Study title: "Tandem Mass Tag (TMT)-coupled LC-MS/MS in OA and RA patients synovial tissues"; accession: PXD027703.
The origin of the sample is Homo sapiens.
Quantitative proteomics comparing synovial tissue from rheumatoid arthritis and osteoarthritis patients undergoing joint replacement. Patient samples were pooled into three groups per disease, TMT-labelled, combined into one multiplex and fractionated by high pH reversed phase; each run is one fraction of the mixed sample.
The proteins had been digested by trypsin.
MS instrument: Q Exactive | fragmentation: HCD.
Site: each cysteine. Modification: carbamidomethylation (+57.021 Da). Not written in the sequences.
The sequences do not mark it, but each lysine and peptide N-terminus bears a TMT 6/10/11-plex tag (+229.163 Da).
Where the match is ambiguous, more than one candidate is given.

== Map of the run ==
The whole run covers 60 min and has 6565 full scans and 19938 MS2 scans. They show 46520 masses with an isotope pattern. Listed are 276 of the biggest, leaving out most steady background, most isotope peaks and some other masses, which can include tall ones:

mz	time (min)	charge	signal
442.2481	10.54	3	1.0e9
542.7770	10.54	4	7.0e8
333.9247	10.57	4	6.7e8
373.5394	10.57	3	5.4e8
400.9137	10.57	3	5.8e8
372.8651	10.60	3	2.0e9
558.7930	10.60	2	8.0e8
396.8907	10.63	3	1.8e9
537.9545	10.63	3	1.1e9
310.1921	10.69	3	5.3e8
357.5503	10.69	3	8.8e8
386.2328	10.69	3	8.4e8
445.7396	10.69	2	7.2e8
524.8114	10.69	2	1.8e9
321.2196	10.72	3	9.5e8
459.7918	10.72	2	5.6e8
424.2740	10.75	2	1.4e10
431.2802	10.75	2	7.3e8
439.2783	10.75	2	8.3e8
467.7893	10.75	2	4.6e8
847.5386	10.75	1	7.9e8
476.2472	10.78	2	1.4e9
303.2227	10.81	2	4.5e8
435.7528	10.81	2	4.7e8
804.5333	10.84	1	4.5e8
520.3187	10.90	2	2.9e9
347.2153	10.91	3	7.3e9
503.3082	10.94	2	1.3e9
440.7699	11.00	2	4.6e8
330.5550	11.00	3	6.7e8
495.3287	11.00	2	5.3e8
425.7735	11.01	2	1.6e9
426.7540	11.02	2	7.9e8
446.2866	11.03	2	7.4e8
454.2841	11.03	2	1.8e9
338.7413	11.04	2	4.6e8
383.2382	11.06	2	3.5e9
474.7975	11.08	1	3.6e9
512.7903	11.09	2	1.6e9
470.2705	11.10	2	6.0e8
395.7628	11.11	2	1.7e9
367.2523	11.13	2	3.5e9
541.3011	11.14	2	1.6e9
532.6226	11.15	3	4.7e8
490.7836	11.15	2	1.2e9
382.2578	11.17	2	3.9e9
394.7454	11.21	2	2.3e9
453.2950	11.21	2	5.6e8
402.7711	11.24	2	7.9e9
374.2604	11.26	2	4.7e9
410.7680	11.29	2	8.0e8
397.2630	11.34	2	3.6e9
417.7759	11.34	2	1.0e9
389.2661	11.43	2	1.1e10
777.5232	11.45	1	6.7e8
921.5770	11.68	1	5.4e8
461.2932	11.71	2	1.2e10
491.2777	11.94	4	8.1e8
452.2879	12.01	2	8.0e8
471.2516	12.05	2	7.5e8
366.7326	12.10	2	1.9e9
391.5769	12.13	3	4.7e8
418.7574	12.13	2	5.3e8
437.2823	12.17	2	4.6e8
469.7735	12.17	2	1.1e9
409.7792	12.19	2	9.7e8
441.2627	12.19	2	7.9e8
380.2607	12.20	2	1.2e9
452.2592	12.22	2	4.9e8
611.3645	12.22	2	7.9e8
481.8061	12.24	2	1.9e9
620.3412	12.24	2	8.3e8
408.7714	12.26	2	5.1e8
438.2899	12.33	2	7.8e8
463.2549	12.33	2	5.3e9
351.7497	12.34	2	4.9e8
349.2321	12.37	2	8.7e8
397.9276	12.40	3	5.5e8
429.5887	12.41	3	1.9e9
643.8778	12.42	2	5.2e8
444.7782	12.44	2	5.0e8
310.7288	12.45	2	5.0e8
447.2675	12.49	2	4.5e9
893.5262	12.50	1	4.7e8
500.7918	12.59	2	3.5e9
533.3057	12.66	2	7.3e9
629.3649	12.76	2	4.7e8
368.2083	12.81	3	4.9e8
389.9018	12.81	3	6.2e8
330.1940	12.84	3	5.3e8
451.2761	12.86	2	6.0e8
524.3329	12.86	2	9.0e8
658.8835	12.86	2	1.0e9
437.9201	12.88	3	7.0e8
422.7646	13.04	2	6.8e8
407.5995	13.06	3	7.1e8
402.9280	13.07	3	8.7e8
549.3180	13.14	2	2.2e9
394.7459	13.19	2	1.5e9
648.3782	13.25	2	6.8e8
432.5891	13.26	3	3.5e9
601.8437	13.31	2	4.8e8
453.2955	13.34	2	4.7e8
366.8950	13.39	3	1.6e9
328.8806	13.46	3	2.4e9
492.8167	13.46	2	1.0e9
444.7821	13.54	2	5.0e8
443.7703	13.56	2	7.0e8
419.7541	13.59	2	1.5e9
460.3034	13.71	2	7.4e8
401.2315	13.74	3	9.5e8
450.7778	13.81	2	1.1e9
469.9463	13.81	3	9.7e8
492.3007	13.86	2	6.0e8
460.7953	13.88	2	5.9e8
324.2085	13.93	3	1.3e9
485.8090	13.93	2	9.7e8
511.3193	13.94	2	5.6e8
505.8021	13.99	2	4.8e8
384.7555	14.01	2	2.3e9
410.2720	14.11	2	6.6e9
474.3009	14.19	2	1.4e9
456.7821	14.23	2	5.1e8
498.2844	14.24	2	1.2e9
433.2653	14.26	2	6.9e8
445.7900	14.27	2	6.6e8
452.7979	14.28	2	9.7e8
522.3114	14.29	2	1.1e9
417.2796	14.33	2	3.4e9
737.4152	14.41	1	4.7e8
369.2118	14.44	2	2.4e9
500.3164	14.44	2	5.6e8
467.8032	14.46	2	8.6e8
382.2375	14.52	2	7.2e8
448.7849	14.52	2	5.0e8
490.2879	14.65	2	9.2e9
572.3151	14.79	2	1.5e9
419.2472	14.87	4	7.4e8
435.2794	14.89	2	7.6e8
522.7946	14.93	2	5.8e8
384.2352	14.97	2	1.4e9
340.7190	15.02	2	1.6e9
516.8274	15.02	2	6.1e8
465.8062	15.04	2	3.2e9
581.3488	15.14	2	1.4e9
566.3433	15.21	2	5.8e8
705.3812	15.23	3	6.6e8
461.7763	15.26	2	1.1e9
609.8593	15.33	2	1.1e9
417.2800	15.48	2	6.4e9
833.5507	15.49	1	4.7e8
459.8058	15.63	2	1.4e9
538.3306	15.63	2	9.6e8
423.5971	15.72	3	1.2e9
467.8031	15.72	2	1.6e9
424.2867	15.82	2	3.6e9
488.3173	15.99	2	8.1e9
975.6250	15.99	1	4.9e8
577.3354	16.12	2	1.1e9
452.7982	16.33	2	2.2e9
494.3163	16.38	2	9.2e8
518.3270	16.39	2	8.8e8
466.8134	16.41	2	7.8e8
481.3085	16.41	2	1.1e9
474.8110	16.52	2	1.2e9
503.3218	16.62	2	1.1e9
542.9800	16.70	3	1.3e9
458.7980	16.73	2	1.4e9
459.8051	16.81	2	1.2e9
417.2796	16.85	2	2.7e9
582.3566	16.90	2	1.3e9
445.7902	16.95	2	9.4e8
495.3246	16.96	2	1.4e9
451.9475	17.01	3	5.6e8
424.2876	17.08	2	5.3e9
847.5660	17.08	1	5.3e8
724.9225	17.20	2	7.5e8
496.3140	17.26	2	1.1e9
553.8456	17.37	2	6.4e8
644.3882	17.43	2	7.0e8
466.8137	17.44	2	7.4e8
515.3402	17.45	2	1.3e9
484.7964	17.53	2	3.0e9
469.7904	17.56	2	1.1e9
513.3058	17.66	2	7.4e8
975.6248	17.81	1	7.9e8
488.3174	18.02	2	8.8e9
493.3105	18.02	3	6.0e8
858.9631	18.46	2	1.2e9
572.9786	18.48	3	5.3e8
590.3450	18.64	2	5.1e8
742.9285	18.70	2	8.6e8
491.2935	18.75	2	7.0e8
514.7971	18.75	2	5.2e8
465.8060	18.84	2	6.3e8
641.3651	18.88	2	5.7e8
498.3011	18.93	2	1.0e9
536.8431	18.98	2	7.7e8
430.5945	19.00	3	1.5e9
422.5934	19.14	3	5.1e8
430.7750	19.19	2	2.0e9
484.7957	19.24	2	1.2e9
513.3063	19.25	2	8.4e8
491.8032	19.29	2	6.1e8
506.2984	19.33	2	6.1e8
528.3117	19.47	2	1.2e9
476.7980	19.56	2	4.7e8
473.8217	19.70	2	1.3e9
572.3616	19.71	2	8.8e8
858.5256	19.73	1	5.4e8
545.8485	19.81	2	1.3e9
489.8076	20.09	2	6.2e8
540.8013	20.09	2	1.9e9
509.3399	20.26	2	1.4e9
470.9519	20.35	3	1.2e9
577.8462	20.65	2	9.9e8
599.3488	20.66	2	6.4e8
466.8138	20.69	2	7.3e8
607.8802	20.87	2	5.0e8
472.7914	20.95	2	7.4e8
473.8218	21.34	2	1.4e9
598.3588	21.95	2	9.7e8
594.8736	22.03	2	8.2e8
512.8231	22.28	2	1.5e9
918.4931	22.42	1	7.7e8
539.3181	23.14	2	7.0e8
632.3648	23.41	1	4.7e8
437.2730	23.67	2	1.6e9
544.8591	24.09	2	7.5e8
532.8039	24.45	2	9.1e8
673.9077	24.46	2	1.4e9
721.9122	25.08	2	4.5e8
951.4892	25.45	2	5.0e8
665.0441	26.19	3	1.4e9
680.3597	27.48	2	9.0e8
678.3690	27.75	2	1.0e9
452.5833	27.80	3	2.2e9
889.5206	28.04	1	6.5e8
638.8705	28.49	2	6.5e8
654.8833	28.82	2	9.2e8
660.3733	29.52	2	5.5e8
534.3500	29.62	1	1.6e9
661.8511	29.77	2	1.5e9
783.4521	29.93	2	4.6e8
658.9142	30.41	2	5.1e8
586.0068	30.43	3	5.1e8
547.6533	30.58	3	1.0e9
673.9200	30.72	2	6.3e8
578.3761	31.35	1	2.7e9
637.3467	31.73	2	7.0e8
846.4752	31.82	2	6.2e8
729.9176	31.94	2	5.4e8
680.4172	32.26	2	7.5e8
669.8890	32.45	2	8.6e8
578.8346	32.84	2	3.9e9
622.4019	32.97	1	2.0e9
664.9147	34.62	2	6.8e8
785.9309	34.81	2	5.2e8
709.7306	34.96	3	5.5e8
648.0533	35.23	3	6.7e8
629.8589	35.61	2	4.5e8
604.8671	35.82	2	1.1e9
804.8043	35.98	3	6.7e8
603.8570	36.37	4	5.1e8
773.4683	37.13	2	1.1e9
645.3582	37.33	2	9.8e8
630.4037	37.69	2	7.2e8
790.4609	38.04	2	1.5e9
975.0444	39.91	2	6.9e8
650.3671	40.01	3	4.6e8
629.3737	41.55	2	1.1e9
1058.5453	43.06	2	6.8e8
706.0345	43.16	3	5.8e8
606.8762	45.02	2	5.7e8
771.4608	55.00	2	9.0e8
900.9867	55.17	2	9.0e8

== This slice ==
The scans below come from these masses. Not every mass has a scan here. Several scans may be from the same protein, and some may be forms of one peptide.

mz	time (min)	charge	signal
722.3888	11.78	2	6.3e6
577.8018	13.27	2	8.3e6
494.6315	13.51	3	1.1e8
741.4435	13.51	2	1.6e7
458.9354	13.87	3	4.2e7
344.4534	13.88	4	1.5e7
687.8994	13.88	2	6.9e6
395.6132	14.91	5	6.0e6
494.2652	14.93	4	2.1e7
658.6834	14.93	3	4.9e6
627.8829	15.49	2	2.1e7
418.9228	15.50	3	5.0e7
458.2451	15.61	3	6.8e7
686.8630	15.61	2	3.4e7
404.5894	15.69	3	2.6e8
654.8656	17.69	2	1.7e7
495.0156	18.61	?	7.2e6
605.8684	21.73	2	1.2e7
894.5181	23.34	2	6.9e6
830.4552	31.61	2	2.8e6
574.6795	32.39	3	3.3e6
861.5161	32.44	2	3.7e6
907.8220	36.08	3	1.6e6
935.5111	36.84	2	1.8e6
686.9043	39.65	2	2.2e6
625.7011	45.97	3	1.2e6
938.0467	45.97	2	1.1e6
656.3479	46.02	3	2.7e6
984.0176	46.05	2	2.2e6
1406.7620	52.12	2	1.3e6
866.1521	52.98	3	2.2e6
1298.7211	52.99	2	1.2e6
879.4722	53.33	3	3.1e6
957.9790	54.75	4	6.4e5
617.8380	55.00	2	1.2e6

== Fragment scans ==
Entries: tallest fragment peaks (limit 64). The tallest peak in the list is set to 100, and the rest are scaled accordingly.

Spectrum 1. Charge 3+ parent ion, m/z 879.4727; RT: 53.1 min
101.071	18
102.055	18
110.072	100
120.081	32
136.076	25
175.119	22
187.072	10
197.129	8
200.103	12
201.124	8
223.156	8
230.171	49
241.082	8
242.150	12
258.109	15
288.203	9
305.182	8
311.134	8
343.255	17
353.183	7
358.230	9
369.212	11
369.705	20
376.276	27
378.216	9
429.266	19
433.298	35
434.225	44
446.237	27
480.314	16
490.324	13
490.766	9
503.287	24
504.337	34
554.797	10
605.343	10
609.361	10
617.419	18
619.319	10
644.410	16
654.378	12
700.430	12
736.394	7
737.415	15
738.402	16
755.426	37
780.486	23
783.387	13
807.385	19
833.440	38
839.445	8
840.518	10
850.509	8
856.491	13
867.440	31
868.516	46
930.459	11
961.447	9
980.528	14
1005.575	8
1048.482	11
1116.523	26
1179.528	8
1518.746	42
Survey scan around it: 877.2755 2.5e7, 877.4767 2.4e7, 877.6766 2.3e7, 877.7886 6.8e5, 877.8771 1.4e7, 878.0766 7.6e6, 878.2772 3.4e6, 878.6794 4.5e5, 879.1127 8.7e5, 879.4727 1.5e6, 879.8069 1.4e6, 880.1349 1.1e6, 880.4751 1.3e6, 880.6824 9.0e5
Matched peaks:
immonium Q 101.071
immonium E 102.055
immonium H 110.072
immonium F 120.081
y1 175.119
tag ion 230.171
int(DAA) 258.109
b1 358.230
b2 429.266
y4 446.237
b7 2+ 503.287
b4 654.378
b12-NH3 2+ 736.394
b5-H2O 737.415
b5-NH3 738.402
b5 755.426
a6 840.518
b6 868.516
b7 1005.575
y14 1518.746
Sequences that fit:
1. QAPQTIHLPSGEILDVFDAAER (90%)
Protein: Cytoplasmic aconitate hydratase (ACO1, P21399)

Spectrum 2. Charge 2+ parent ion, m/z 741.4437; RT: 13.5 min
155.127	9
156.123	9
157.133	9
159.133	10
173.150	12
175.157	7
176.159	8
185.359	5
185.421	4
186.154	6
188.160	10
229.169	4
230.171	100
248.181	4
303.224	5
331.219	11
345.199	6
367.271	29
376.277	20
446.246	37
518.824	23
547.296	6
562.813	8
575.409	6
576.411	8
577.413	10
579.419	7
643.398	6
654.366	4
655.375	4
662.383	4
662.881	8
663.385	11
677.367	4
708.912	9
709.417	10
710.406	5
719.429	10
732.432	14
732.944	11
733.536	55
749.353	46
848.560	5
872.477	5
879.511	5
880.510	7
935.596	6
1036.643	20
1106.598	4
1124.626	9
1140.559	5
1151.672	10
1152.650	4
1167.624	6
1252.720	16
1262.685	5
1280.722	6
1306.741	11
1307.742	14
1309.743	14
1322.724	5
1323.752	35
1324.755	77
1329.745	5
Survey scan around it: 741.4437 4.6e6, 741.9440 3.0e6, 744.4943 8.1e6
Matched peaks:
tag ion 230.171
a1 303.224
b1 331.219
y1 376.277
b2 446.246
y5 2+ 518.824
b3 547.296
y2 733.536
b5 749.353
y3 848.560
y4 935.596
y5 1036.643
y6 1151.672
Sequences that fit:
1. TDTSDKK (99%)
Protein: 14-3-3 protein theta (YWHAQ, P27348)

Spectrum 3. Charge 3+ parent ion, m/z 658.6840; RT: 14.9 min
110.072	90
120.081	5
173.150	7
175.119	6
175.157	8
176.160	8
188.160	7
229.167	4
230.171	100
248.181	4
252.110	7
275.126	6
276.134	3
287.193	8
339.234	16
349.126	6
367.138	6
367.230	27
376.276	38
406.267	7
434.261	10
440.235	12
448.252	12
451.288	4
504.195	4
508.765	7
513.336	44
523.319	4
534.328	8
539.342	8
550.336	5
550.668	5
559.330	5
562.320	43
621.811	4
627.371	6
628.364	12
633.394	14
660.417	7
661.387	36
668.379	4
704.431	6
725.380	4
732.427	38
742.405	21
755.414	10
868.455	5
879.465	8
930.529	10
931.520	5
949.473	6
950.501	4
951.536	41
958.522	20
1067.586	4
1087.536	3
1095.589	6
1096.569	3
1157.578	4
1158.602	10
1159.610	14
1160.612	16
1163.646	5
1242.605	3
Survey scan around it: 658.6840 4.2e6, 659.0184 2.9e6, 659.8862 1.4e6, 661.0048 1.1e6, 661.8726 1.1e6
Matched peaks:
immonium H 110.072
immonium F 120.081
tag ion 230.171
int(HN) 252.110
int(HH) 275.126
int(FQ) 276.134
b1 287.193
int(HND) 367.138
y1 376.276
a2 406.267
b2 434.261
y5 2+ 440.235
int(HHND) 504.195
y6 2+ 508.765
y2 513.336
a3 534.328
b3 562.320
y8 2+ 621.811
y3 628.364
a4 633.394
b4 661.387
a5 704.431
y4-NH3 725.380
b5 732.427
y4 742.405
y5 879.465
a7 930.529
b7 958.522
a8 1067.586
b8 1095.589
Sequences that fit:
1. GFQVAPEHHNDHK (99%)
Protein: Cytoplasmic aconitate hydratase (ACO1, P21399)

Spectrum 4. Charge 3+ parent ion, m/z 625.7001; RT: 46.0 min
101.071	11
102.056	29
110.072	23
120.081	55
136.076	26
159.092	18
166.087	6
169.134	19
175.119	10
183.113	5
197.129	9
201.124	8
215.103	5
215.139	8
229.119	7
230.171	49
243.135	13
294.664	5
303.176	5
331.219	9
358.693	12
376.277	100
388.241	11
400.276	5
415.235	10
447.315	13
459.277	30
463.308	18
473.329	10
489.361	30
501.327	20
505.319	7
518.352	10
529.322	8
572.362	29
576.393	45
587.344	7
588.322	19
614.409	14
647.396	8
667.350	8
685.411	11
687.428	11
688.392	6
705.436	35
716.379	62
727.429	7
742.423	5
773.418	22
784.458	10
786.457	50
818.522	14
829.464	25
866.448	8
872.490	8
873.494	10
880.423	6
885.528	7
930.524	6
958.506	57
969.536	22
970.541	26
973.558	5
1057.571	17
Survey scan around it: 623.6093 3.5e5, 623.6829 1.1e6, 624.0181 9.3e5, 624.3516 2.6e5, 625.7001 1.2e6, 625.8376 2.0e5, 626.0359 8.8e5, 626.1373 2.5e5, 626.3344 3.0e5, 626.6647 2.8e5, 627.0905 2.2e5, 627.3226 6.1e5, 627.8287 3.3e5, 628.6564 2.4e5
Matched peaks:
immonium Q 101.071
immonium E 102.056
tag ion 230.171
b1 331.219
y1 376.277
b2 459.277
y2 489.361
y3 576.393
b3 588.322
y4-H2O 687.428
y4 705.436
b4 716.379
y5 818.522
b5 829.464
b6 958.506
b7 1057.571
Sequences that fit:
1. TQEQLEVLESLK (99%)
Protein: Huntingtin-interacting protein 1 (HIP1, O00291)

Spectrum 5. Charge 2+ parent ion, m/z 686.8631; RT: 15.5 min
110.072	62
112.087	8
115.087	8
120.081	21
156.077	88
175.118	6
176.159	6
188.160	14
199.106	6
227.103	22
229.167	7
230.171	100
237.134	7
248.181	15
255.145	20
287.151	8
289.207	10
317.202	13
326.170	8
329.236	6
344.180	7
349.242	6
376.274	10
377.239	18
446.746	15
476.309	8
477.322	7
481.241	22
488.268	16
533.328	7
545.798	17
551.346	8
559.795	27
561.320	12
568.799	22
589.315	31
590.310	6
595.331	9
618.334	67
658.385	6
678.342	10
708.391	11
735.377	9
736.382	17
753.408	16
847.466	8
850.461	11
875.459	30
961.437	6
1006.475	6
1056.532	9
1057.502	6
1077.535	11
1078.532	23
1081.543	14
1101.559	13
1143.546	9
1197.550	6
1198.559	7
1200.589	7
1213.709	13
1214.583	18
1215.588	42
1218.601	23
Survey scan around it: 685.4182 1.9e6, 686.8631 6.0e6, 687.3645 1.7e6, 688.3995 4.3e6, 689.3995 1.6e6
Matched peaks:
immonium H 110.072
immonium R-NH3 112.087
immonium F 120.081
y1 156.077
tag ion 230.171
y2-H2O 237.134
y2 255.145
a1 289.207
b1 317.202
int(PEV) 326.170
b6 2+ 446.746
y4 481.241
b3 488.268
b8 2+ 559.795
a4 561.320
b4 589.315
a5 708.391
b5 736.382
b6-NH3 875.459
y9 1056.532
b8-NH3 1101.559
Sequences that fit:
1. SGNTFRPEVH (99%)
Protein: Immunoglobulin heavy constant alpha 1 (IGHA1, P01876) (or a close relative)

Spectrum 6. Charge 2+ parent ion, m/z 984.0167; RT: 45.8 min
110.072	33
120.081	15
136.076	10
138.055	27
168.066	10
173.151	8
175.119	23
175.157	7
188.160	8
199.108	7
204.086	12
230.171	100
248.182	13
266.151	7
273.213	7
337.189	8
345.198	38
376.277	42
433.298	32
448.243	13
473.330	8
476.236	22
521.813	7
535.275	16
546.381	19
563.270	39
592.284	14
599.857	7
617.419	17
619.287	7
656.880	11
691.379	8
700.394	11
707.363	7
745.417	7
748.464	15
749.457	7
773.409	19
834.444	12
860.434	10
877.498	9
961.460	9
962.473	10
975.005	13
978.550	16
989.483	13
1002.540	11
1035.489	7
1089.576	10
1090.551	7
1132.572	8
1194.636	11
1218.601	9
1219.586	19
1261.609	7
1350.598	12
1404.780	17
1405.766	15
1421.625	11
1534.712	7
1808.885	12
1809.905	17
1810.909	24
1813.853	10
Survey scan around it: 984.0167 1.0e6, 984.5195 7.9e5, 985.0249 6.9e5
Matched peaks:
tag ion 230.171
b1 345.198
y1 376.277
y2 433.298
a2 448.243
b2 476.236
a3 535.275
y3 546.381
b3 563.270
y4 617.419
a5 745.417
y5 748.464
b5 773.409
b6 860.434
y6 877.498
parent-H2O 2+ 975.005
y7 978.550
b7 989.483
y8-H2O 1089.576
y8-NH3 1090.551
y9 1194.636
b9 1219.586
b10 1350.598
y11 1404.780
b11 1421.625
b12 1534.712
Sequences that fit:
1. DMSPLSETEMALGK (99%)
Protein: Microtubule-associated protein 4 (MAP4, P27816)

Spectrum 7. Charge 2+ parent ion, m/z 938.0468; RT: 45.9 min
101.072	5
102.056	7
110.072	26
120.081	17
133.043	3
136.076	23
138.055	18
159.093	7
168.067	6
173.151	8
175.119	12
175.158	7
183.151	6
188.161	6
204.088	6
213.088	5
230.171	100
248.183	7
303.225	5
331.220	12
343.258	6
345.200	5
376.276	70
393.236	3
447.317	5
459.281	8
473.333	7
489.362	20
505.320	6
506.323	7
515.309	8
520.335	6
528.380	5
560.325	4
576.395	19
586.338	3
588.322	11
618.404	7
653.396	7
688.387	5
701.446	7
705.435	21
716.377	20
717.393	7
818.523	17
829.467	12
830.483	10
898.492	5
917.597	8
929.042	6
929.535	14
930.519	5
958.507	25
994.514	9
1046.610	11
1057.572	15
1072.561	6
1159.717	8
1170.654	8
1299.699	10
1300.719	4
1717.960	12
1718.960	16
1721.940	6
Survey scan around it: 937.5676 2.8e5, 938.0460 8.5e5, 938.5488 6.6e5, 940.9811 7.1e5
The same neutral mass as scan 4, in a different charge state and at about the same time. Shared peaks include scan 4's b5, b6, b7, y1, y2, y3, y4 and y5.
Matched peaks:
immonium Q 101.072
immonium E 102.056
tag ion 230.171
a1 303.225
b1 331.220
y1 376.276
b2 459.281
y2 489.362
y7-NH3 2+ 515.309
a3 560.325
y3 576.395
b3 588.322
a4 688.387
y4 705.435
b4 716.377
y5 818.523
b5 829.467
y6 917.597
parent-H2O 2+ 929.042
parent-NH3 2+ 929.535
b6 958.507
y7 1046.610
b7 1057.572
y8 1159.717
b8 1170.654
b9 1299.699
Sequences that fit:
1. TQEQLEVLESLK (99%)
Protein: Huntingtin-interacting protein 1 (HIP1, O00291)

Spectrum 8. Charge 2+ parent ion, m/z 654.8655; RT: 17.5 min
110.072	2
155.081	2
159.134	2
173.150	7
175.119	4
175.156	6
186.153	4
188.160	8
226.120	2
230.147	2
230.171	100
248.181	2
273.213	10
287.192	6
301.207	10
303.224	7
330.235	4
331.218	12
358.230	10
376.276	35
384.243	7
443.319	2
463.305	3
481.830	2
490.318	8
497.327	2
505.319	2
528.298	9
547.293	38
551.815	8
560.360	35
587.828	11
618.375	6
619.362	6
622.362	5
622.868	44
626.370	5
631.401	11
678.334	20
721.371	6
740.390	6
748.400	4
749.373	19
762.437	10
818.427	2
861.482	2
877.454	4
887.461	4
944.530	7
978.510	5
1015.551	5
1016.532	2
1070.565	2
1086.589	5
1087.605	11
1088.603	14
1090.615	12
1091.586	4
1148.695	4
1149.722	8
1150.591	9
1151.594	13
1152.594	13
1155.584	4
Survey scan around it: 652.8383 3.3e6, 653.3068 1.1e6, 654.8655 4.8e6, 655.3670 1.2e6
Matched peaks:
tag ion 230.171
a1 303.224
b1 331.218
y1 376.276
y2 463.305
b3 547.293
y3 560.360
y4 631.401
b4 678.334
a5 721.371
b5 749.373
y5 762.437
y6 877.454
y7 978.510
Sequences that fit:
1. TTDMAPSK (99%)
Protein: Microtubule-associated protein 4 (MAP4, P27816)

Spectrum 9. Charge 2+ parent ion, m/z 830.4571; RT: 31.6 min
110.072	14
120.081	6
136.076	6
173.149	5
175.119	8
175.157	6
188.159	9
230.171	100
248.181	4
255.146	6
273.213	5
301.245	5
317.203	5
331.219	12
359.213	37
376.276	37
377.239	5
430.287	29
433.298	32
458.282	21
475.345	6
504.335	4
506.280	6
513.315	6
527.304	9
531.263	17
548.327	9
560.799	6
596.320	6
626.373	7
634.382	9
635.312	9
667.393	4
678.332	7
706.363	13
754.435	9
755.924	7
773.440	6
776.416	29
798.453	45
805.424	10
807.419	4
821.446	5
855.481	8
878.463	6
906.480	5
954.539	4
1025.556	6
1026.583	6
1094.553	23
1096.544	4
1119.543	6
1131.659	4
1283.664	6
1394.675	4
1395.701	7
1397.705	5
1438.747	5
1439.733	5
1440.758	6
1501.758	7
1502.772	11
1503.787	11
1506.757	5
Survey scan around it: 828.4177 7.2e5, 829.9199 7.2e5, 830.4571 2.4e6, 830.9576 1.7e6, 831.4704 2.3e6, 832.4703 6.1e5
Matched peaks:
immonium F 120.081
immonium Y 136.076
tag ion 230.171
y1 376.276
b1 377.239
y2 504.335
b2 506.280
b3 635.312
y3 667.393
b4 706.363
y4 754.435
b5 805.424
parent-H2O 2+ 821.446
y5 855.481
b6 906.480
y6 954.539
y9 1283.664
Sequences that fit:
1. FEEAVTSYQK (99%)
Protein: Small glutamine-rich tetratricopeptide repeat-containing protein beta (SGTB, Q96EQ0)

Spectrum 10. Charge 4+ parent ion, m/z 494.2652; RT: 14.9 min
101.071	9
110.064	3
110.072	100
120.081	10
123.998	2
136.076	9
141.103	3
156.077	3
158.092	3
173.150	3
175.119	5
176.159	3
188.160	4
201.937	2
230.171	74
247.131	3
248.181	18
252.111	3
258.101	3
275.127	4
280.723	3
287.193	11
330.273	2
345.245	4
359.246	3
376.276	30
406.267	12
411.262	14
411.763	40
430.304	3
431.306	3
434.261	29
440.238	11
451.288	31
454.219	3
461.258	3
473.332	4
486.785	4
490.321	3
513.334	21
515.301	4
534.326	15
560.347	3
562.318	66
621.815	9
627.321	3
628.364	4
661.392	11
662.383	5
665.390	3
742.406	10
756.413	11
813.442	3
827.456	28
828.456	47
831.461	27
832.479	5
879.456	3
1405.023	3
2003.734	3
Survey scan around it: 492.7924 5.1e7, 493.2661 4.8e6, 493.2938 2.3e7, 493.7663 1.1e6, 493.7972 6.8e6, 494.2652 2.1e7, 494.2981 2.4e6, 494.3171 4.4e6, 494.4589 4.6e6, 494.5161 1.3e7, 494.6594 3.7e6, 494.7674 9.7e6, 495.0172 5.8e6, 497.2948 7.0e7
Same neutral mass as scan 3, in a different charge state and at about the same time. Shared peaks include scan 3's b4, y1, y2, y3, y4, y5, y5 2+ and y8 2+.
Matched peaks:
immonium Q 101.071
immonium H 110.072
immonium F 120.081
tag ion 230.171
int(HH-CO) 247.131
int(HN) 252.111
int(HH) 275.127
b1 287.193
y1-NH3 359.246
y1 376.276
a2 406.267
b2 434.261
y5 2+ 440.238
y2 513.334
a3 534.326
b3 562.318
y8 2+ 621.815
y3 628.364
b4 661.392
y4 742.406
y5 879.456
Sequences that fit:
1. GFQVAPEHHNDHK (99%)
Protein: Cytoplasmic aconitate hydratase (ACO1, P21399)

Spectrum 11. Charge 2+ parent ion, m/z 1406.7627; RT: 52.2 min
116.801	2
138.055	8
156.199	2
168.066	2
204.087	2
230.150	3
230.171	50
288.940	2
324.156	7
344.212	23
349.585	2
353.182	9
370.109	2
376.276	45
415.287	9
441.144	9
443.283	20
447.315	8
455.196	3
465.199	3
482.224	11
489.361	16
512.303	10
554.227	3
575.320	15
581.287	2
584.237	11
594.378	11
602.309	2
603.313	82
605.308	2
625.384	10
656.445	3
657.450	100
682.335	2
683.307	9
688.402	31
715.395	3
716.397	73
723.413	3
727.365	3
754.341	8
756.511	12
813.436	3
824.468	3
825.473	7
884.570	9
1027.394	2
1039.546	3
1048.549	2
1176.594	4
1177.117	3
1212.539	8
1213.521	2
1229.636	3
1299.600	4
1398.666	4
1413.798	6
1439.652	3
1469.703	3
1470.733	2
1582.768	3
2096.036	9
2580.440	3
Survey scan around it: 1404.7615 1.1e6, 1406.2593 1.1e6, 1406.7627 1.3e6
Matched peaks:
tag ion 230.171
int(PPE) 324.156
b1 344.212
y1 376.276
a2 415.287
b2 443.283
int(PPEM) 455.196
y2 489.361
a3 575.320
int(PPEME) 584.237
b3 603.313
y4 657.450
int(PPEMEV) 683.307
a4 688.402
b4 716.397
y5 756.511
b5 813.436
y6 884.570
b7 1039.546
y17 2+ 1048.549
y19-NH3 2+ 1176.594
y11 1413.798
Sequences that fit:
1. NVCLPPEMEVALTEDQVPALK picked at isotope +1 (99%)
Protein: Microtubule-associated protein 4 (MAP4, P27816)

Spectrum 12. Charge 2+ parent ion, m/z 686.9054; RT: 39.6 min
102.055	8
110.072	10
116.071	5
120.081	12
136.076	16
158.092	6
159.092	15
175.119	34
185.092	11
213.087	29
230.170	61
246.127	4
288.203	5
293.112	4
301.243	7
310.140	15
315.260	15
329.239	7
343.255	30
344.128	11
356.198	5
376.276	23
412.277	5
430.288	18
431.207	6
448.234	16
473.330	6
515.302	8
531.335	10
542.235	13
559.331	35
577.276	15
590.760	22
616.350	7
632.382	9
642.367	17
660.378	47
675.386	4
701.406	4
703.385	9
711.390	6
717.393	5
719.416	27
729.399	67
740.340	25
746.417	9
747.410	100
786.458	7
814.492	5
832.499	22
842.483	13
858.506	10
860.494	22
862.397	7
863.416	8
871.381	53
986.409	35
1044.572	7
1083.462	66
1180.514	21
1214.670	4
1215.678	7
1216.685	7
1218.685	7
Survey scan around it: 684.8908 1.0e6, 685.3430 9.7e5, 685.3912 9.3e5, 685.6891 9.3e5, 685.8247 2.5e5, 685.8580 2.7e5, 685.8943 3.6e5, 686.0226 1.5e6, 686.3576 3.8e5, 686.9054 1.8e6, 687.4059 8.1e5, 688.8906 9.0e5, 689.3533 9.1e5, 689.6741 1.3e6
Matched peaks:
immonium E 102.055
y1-NH3 158.092
y1 175.119
tag ion 230.170
a1 301.243
b1 329.239
b3 515.302
b6 786.458
y8 858.506
y10 1044.572
Sequences that fit:
1. VADALSLAVER (90%)
Protein: Hemoglobin subunit theta-1 (HBQ1, P09105) (or a close relative)

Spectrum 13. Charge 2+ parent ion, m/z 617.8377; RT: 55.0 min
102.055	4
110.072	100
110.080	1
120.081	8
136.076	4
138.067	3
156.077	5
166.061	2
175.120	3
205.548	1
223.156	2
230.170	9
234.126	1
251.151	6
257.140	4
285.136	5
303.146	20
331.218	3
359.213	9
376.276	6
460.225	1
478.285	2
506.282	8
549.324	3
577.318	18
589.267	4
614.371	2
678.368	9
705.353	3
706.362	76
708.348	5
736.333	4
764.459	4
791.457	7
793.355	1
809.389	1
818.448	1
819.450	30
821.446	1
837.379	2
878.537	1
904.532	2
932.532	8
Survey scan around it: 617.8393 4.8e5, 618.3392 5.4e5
Matched peaks:
immonium E 102.055
immonium H 110.072
immonium F 120.081
int(LH-CO) 223.156
tag ion 230.170
int(LH) 251.151
y2-H2O 285.136
y2 303.146
a1 331.218
b1 359.213
a2 478.285
b2 506.282
a3 549.324
b3 577.318
a4 678.368
b4 706.362
b5 819.450
a6 904.532
b6 932.532
Sequences that fit:
1. EFAEILHF (98%)
Protein: CYFIP-related Rac1 interactor A (CYRIA, Q9H0Q0)

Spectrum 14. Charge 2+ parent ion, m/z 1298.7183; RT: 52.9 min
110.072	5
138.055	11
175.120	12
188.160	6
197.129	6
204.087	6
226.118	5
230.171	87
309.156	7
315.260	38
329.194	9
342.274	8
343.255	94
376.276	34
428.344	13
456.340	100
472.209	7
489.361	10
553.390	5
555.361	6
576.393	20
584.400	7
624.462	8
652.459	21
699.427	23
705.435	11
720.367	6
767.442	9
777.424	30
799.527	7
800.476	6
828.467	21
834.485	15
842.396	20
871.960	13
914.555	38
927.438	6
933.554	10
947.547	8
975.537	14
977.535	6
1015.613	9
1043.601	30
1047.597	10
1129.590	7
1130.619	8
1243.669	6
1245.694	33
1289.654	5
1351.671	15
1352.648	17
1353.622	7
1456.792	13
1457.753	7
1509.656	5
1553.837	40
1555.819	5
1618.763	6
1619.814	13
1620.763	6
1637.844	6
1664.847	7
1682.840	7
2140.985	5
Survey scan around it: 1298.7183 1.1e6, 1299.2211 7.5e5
Matched peaks:
int(PV) 197.129
tag ion 230.171
int(PPN) 309.156
a1 315.260
b1 343.255
y1 376.276
a2 428.344
b2 456.340
y2 489.361
b3 553.390
y3 576.393
a4 624.462
b4 652.459
y4 705.435
y12 2+ 777.424
b5 799.527
y5 834.485
b6 914.555
y6 933.554
b7 1043.601
y7 1047.597
y8-H2O 1130.619
y9 1245.694
y11 1456.792
y12 1553.837
Sequences that fit:
1. ILPVFDEPPNPTNVEESLK (99%)
Protein: Tropomodulin-3 (TMOD3, Q9NYL9)

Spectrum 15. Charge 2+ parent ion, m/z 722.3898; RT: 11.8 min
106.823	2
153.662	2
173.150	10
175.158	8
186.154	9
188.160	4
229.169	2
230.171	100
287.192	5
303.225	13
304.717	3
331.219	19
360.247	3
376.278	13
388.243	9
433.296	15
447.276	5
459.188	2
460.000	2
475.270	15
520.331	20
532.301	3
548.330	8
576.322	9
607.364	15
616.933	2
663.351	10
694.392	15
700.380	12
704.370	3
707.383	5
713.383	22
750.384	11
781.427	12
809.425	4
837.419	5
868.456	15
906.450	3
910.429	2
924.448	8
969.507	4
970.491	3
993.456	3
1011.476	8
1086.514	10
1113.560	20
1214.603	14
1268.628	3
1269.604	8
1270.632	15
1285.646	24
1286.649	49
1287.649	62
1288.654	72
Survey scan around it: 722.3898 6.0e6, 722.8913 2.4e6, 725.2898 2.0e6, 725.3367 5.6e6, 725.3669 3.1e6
Matched peaks:
tag ion 230.171
a1 303.225
b1 331.219
a2 360.247
y1 376.278
b2 388.243
y2 433.296
a3 447.276
b3 475.270
y3 520.331
b4 576.322
y4 607.364
b5 663.351
y5 694.392
parent-H2O 2+ 713.383
b6 750.384
y6 781.427
a7 809.425
b7 837.419
y7 868.456
b8-H2O 906.450
b8 924.448
y8 969.507
b9-H2O 993.456
b9 1011.476
y10 1113.560
Sequences that fit:
1. TGSTSSSSSGK (99%)
Protein: Echinoderm microtubule-associated protein-like 1 (EML1, O00423)

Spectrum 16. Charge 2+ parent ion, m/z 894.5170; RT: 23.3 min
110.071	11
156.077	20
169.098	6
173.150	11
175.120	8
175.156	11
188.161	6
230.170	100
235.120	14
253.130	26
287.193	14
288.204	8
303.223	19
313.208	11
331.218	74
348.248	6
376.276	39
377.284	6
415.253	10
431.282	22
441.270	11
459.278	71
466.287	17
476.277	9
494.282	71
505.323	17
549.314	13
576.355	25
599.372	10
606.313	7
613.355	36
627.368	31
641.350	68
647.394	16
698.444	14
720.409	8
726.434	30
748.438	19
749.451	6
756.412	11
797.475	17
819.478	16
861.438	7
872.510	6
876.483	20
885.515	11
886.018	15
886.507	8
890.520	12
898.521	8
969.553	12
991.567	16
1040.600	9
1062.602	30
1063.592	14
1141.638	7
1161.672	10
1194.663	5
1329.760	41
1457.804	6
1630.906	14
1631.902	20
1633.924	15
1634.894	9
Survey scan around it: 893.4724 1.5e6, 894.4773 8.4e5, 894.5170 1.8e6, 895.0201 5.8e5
Matched peaks:
int(PA) 169.098
tag ion 230.170
a1 303.223
b1 331.218
y1 376.276
a2 431.282
b2-H2O 441.270
b2 459.278
y2 505.323
y3 576.355
a4 599.372
b4 627.368
y4 647.394
a5 698.444
y13-H2O 2+ 720.409
b5 726.434
y5 748.438
b6 797.475
y6 819.478
y7-H2O 872.510
parent-H2O 2+ 885.515
parent-H2O 2+ M+1 886.018
y7 890.520
b7 898.521
b8 969.553
y8 991.567
b9 1040.600
y9 1062.602
b10 1141.638
y10 1161.672
b11-H2O 1194.663
y12 1329.760
y13 1457.804
Sequences that fit:
1. TQPAVATAATAAEK (99%)
Protein: Methyl-CpG-binding protein 2 (MECP2, P51608)

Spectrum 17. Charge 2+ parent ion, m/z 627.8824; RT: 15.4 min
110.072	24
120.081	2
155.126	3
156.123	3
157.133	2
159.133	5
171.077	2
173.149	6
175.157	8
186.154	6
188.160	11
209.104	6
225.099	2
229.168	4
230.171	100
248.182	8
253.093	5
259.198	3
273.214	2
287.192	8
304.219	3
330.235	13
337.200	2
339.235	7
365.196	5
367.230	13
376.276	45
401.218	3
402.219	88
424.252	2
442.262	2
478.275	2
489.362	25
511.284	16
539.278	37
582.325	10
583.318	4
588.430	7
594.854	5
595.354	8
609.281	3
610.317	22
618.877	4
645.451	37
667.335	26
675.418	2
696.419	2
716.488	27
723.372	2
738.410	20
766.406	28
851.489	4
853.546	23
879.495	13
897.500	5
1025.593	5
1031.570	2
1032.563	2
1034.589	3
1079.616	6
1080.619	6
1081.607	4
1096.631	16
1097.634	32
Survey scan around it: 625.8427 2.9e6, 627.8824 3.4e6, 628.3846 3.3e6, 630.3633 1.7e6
Matched peaks:
immonium H 110.072
int(HA) 209.104
int(DH-CO) 225.099
tag ion 230.171
int(DH) 253.093
a1 259.198
b1 287.192
int(HAGV) 365.196
y1 376.276
b2 402.219
y2 489.362
a3 511.284
b3 539.278
a4 582.325
y3 588.430
b4 610.317
parent-H2O 2+ 618.877
y4 645.451
b5 667.335
y5 716.488
a6 738.410
b6 766.406
a7 851.489
y6 853.546
b7 879.495
Sequences that fit:
1. GDHAGVLK (99%)
Protein: Fascin (FSCN1, Q16658)

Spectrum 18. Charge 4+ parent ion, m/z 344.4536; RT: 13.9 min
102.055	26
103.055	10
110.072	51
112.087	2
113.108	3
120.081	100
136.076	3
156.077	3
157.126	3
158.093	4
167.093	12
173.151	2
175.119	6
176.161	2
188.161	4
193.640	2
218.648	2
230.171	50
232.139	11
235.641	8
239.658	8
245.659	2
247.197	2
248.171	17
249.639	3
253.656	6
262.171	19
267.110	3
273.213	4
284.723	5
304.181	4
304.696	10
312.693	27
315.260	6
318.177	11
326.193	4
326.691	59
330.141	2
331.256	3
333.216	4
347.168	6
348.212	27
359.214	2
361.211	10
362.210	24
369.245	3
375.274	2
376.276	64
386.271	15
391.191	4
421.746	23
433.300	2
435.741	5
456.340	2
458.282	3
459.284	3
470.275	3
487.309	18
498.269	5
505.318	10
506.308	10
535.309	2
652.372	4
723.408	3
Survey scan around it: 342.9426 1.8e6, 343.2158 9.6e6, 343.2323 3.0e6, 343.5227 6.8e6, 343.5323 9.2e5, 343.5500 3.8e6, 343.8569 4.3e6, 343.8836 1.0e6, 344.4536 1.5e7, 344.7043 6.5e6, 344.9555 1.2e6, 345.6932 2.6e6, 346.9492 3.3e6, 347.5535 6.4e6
Matched peaks:
immonium E 102.055
immonium H 110.072
immonium R-NH3 112.087
immonium F 120.081
b1 2+ 193.640
tag ion 230.171
b2-NH3 2+ 253.656
b2 2+ 262.171
int(HE) 267.110
b3-NH3 2+ 318.177
b3 2+ 326.691
b4 2+ 362.210
y1 376.276
b1 386.271
b5 2+ 435.741
y2-H2O 487.309
y2 505.318
b2-NH3 506.308
b3 652.372
b4 723.408
Sequences that fit:
1. RHEAFEK (99%)
Protein: Spectrin beta chain, non-erythrocytic 1 (SPTBN1, Q01082) (or a close relative)

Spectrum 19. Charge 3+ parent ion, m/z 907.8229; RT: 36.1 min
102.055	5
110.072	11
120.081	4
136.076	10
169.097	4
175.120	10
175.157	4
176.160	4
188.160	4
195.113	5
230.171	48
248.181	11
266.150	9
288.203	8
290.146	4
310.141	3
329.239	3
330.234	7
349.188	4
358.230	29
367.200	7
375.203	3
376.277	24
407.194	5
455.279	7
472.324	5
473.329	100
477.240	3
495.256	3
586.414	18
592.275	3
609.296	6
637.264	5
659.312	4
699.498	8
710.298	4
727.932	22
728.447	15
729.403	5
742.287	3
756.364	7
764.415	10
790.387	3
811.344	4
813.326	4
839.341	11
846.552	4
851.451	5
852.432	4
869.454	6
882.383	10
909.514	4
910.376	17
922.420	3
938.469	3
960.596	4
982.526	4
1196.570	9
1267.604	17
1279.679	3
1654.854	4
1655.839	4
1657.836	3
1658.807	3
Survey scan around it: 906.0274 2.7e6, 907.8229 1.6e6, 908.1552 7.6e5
Matched peaks:
immonium E 102.055
immonium F 120.081
int(AP) 169.097
int(PP) 195.113
tag ion 230.171
int(APP) 266.150
int(PPD) 310.141
a1 330.234
b1 358.230
int(PPAT) 367.200
int(NFI) 375.203
y1 376.277
int(PPPD) 407.194
b2 455.279
y2 473.329
int(PPATQ) 495.256
y3 586.414
int(PPATQN) 609.296
int(PATQNF) 659.312
y4 699.498
y11 2+ 727.932
b5 764.415
b6 851.451
b7 938.469
b9 1196.570
b10 1267.604
Sequences that fit:
1. QPPPDSSEEAPPATQNFIIPK (99%)
Protein: Isoform 1 of Serine/threonine-protein phosphatase 2A activator (PTPA, Q15257-2) (or a close relative)

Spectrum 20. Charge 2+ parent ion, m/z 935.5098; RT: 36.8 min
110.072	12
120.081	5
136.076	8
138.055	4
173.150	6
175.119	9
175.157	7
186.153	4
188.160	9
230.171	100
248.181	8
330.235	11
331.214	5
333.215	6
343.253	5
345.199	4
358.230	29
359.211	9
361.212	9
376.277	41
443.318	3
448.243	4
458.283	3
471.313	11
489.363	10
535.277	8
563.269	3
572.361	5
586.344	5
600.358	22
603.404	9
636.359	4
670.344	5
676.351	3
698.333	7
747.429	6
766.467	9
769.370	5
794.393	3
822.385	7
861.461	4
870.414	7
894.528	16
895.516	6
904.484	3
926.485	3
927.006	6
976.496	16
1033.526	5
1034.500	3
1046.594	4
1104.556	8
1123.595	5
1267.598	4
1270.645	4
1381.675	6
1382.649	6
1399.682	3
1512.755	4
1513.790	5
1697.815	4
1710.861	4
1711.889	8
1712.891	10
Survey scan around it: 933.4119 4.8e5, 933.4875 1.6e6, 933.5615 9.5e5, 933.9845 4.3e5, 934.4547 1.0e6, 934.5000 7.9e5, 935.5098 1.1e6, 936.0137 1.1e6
Matched peaks:
immonium F 120.081
immonium Y 136.076
tag ion 230.171
a1 330.235
b1 358.230
y1 376.277
a2 443.318
b2 471.313
y2 489.363
a3 572.361
b3 600.358
y3 603.404
b4 747.429
y4 766.467
b5 861.461
y6 894.528
parent-NH3 2+ 927.006
b6 976.496
b7 1033.526
b8 1104.556
y8 1123.595
b10 1381.675
Sequences that fit:
1. QLEFNDGAYNIK (99%)
Protein: Fascin (FSCN1, Q16658)

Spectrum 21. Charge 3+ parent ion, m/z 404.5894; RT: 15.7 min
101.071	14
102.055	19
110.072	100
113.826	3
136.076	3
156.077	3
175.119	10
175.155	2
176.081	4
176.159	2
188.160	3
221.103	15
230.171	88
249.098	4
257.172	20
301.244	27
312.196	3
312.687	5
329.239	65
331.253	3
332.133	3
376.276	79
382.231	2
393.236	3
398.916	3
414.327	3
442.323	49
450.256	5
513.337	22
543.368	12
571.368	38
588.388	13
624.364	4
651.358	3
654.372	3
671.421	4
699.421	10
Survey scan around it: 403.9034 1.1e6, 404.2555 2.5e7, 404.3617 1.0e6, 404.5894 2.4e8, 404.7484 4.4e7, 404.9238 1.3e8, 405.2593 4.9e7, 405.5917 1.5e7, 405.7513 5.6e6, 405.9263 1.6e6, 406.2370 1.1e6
Matched peaks: none
Sequences that fit: no reliable match

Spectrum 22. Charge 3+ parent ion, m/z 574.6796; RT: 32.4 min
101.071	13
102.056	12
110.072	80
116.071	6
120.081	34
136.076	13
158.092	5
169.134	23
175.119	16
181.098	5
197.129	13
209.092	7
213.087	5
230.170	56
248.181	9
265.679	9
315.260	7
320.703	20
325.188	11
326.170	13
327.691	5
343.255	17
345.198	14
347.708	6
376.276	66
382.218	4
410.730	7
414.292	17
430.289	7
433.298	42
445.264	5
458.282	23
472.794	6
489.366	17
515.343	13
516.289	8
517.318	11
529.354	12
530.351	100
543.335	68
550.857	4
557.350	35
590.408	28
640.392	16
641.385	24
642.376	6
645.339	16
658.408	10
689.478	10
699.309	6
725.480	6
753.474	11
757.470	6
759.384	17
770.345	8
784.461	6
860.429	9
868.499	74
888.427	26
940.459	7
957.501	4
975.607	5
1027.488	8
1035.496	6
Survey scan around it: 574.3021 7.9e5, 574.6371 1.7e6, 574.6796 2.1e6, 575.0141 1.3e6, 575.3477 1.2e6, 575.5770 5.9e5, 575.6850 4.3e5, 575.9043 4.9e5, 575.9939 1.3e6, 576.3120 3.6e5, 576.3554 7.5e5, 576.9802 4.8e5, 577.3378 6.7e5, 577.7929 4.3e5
Matched peaks:
immonium Q 101.071
immonium E 102.056
int(PV-CO) 169.134
int(PV) 197.129
int(DP) 213.087
tag ion 230.170
y3 2+ 265.679
a1 315.260
int(PVQ) 325.188
int(PLD) 326.170
b1 343.255
y1 376.276
b2 414.292
y2 433.298
a3 515.343
y3 530.351
b3 543.335
b4 640.392
y4-NH3 641.385
y4 658.408
a5 725.480
b5 753.474
y5 757.470
b6 868.499
Sequences that fit:
1. LAEPLDPVQPGK (99%)
Protein: Cytoplasmic aconitate hydratase (ACO1, P21399)

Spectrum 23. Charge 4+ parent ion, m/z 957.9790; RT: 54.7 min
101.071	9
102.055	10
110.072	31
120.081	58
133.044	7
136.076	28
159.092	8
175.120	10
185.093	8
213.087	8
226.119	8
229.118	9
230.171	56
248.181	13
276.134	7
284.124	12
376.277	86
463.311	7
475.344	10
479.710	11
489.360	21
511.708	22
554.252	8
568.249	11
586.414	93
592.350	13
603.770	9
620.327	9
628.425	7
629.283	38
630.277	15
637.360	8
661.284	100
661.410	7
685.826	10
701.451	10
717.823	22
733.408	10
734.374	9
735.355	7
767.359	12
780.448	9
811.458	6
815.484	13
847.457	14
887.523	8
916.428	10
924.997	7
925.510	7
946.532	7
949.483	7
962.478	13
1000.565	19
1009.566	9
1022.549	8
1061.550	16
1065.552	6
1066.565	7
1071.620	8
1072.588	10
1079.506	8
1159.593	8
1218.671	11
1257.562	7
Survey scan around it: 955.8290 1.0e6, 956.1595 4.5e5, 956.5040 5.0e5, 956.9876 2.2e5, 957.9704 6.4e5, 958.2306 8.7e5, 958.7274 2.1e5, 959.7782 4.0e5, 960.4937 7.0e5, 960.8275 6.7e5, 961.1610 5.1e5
Matched peaks:
immonium Q 101.071
immonium H 110.072
immonium F 120.081
immonium Y 136.076
int(PS) 185.093
int(DP) 213.087
int(DL) 229.118
tag ion 230.171
int(FAG) 276.134
y1 376.277
y2 489.360
b6 2+ 511.708
b7 2+ 568.249
y3 586.414
b8 2+ 603.770
b9 2+ 661.284
b10 2+ 717.823
b11 2+ 767.359
y5 815.484
y7 1000.565
y9 1218.671
b9-CH4SO 1257.562
Sequences that fit:
1. M(+15.99)YHDDDLADLVFPSSATADTSIFAGQNDPLK (90%)
Protein: Microtubule-associated protein 4 (MAP4, P27816)

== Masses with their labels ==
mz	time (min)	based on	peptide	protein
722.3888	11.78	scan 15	TGSTSSSSSGK	EML1
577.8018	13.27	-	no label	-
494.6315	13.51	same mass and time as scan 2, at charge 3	TDTSDKK	YWHAQ
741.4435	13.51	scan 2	TDTSDKK	YWHAQ
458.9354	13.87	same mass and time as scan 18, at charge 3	RHEAFEK	SPTBN1 (or a close relative)
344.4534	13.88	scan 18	RHEAFEK	SPTBN1 (or a close relative)
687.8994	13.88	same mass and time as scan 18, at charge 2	RHEAFEK	SPTBN1 (or a close relative)
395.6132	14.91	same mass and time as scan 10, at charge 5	GFQVAPEHHNDHK	ACO1
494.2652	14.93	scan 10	GFQVAPEHHNDHK	ACO1
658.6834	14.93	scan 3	GFQVAPEHHNDHK	ACO1
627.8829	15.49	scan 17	GDHAGVLK	FSCN1
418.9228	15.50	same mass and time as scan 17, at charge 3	GDHAGVLK	FSCN1
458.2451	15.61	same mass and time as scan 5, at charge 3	SGNTFRPEVH	IGHA1 (or a close relative)
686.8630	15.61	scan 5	SGNTFRPEVH	IGHA1 (or a close relative)
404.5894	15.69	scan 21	no label	-
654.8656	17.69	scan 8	TTDMAPSK	MAP4
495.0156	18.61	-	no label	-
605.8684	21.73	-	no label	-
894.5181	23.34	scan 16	TQPAVATAATAAEK	MECP2
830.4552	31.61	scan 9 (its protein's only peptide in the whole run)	FEEAVTSYQK	SGTB (rests on one peptide)
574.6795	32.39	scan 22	LAEPLDPVQPGK	ACO1
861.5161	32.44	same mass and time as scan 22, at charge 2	LAEPLDPVQPGK	ACO1
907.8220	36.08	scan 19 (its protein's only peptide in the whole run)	QPPPDSSEEAPPATQNFIIPK	PTPA (or a close relative) (rests on one peptide)
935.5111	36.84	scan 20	QLEFNDGAYNIK	FSCN1
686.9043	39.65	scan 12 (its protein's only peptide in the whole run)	VADALSLAVER	HBQ1 (or a close relative) (rests on one peptide)
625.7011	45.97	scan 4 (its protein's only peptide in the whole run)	TQEQLEVLESLK	HIP1 (rests on one peptide)
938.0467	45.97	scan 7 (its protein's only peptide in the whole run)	TQEQLEVLESLK	HIP1 (rests on one peptide)
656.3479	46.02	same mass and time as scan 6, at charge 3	DMSPLSETEMALGK	MAP4
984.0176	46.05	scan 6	DMSPLSETEMALGK	MAP4
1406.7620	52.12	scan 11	NVCLPPEMEVALTEDQVPALK picked at isotope +1	MAP4
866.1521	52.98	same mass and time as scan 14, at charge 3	ILPVFDEPPNPTNVEESLK	TMOD3
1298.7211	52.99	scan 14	ILPVFDEPPNPTNVEESLK	TMOD3
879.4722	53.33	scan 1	QAPQTIHLPSGEILDVFDAAER	ACO1
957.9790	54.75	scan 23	M(+15.99)YHDDDLADLVFPSSATADTSIFAGQNDPLK	MAP4
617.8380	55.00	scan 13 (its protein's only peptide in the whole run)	EFAEILHF	CYRIA (rests on one peptide)

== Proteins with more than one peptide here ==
- Scans 1, 3, 10 and 22: 3 peptides of Cytoplasmic aconitate hydratase (ACO1, P21399). These scans cover residues 8-19, 401-413 and 737-758 of its 889 residues.
- Scans 6, 8, 11 and 23: 4 peptides of Microtubule-associated protein 4 (MAP4, P27816). These scans cover residues 143-173, 247-254, 505-518 and 533-553 of its 1152 residues.
- Scans 17 and 20: 2 peptides of Fascin (FSCN1, Q16658). These scans cover residues 415-426 and 472-479 of its 493 residues.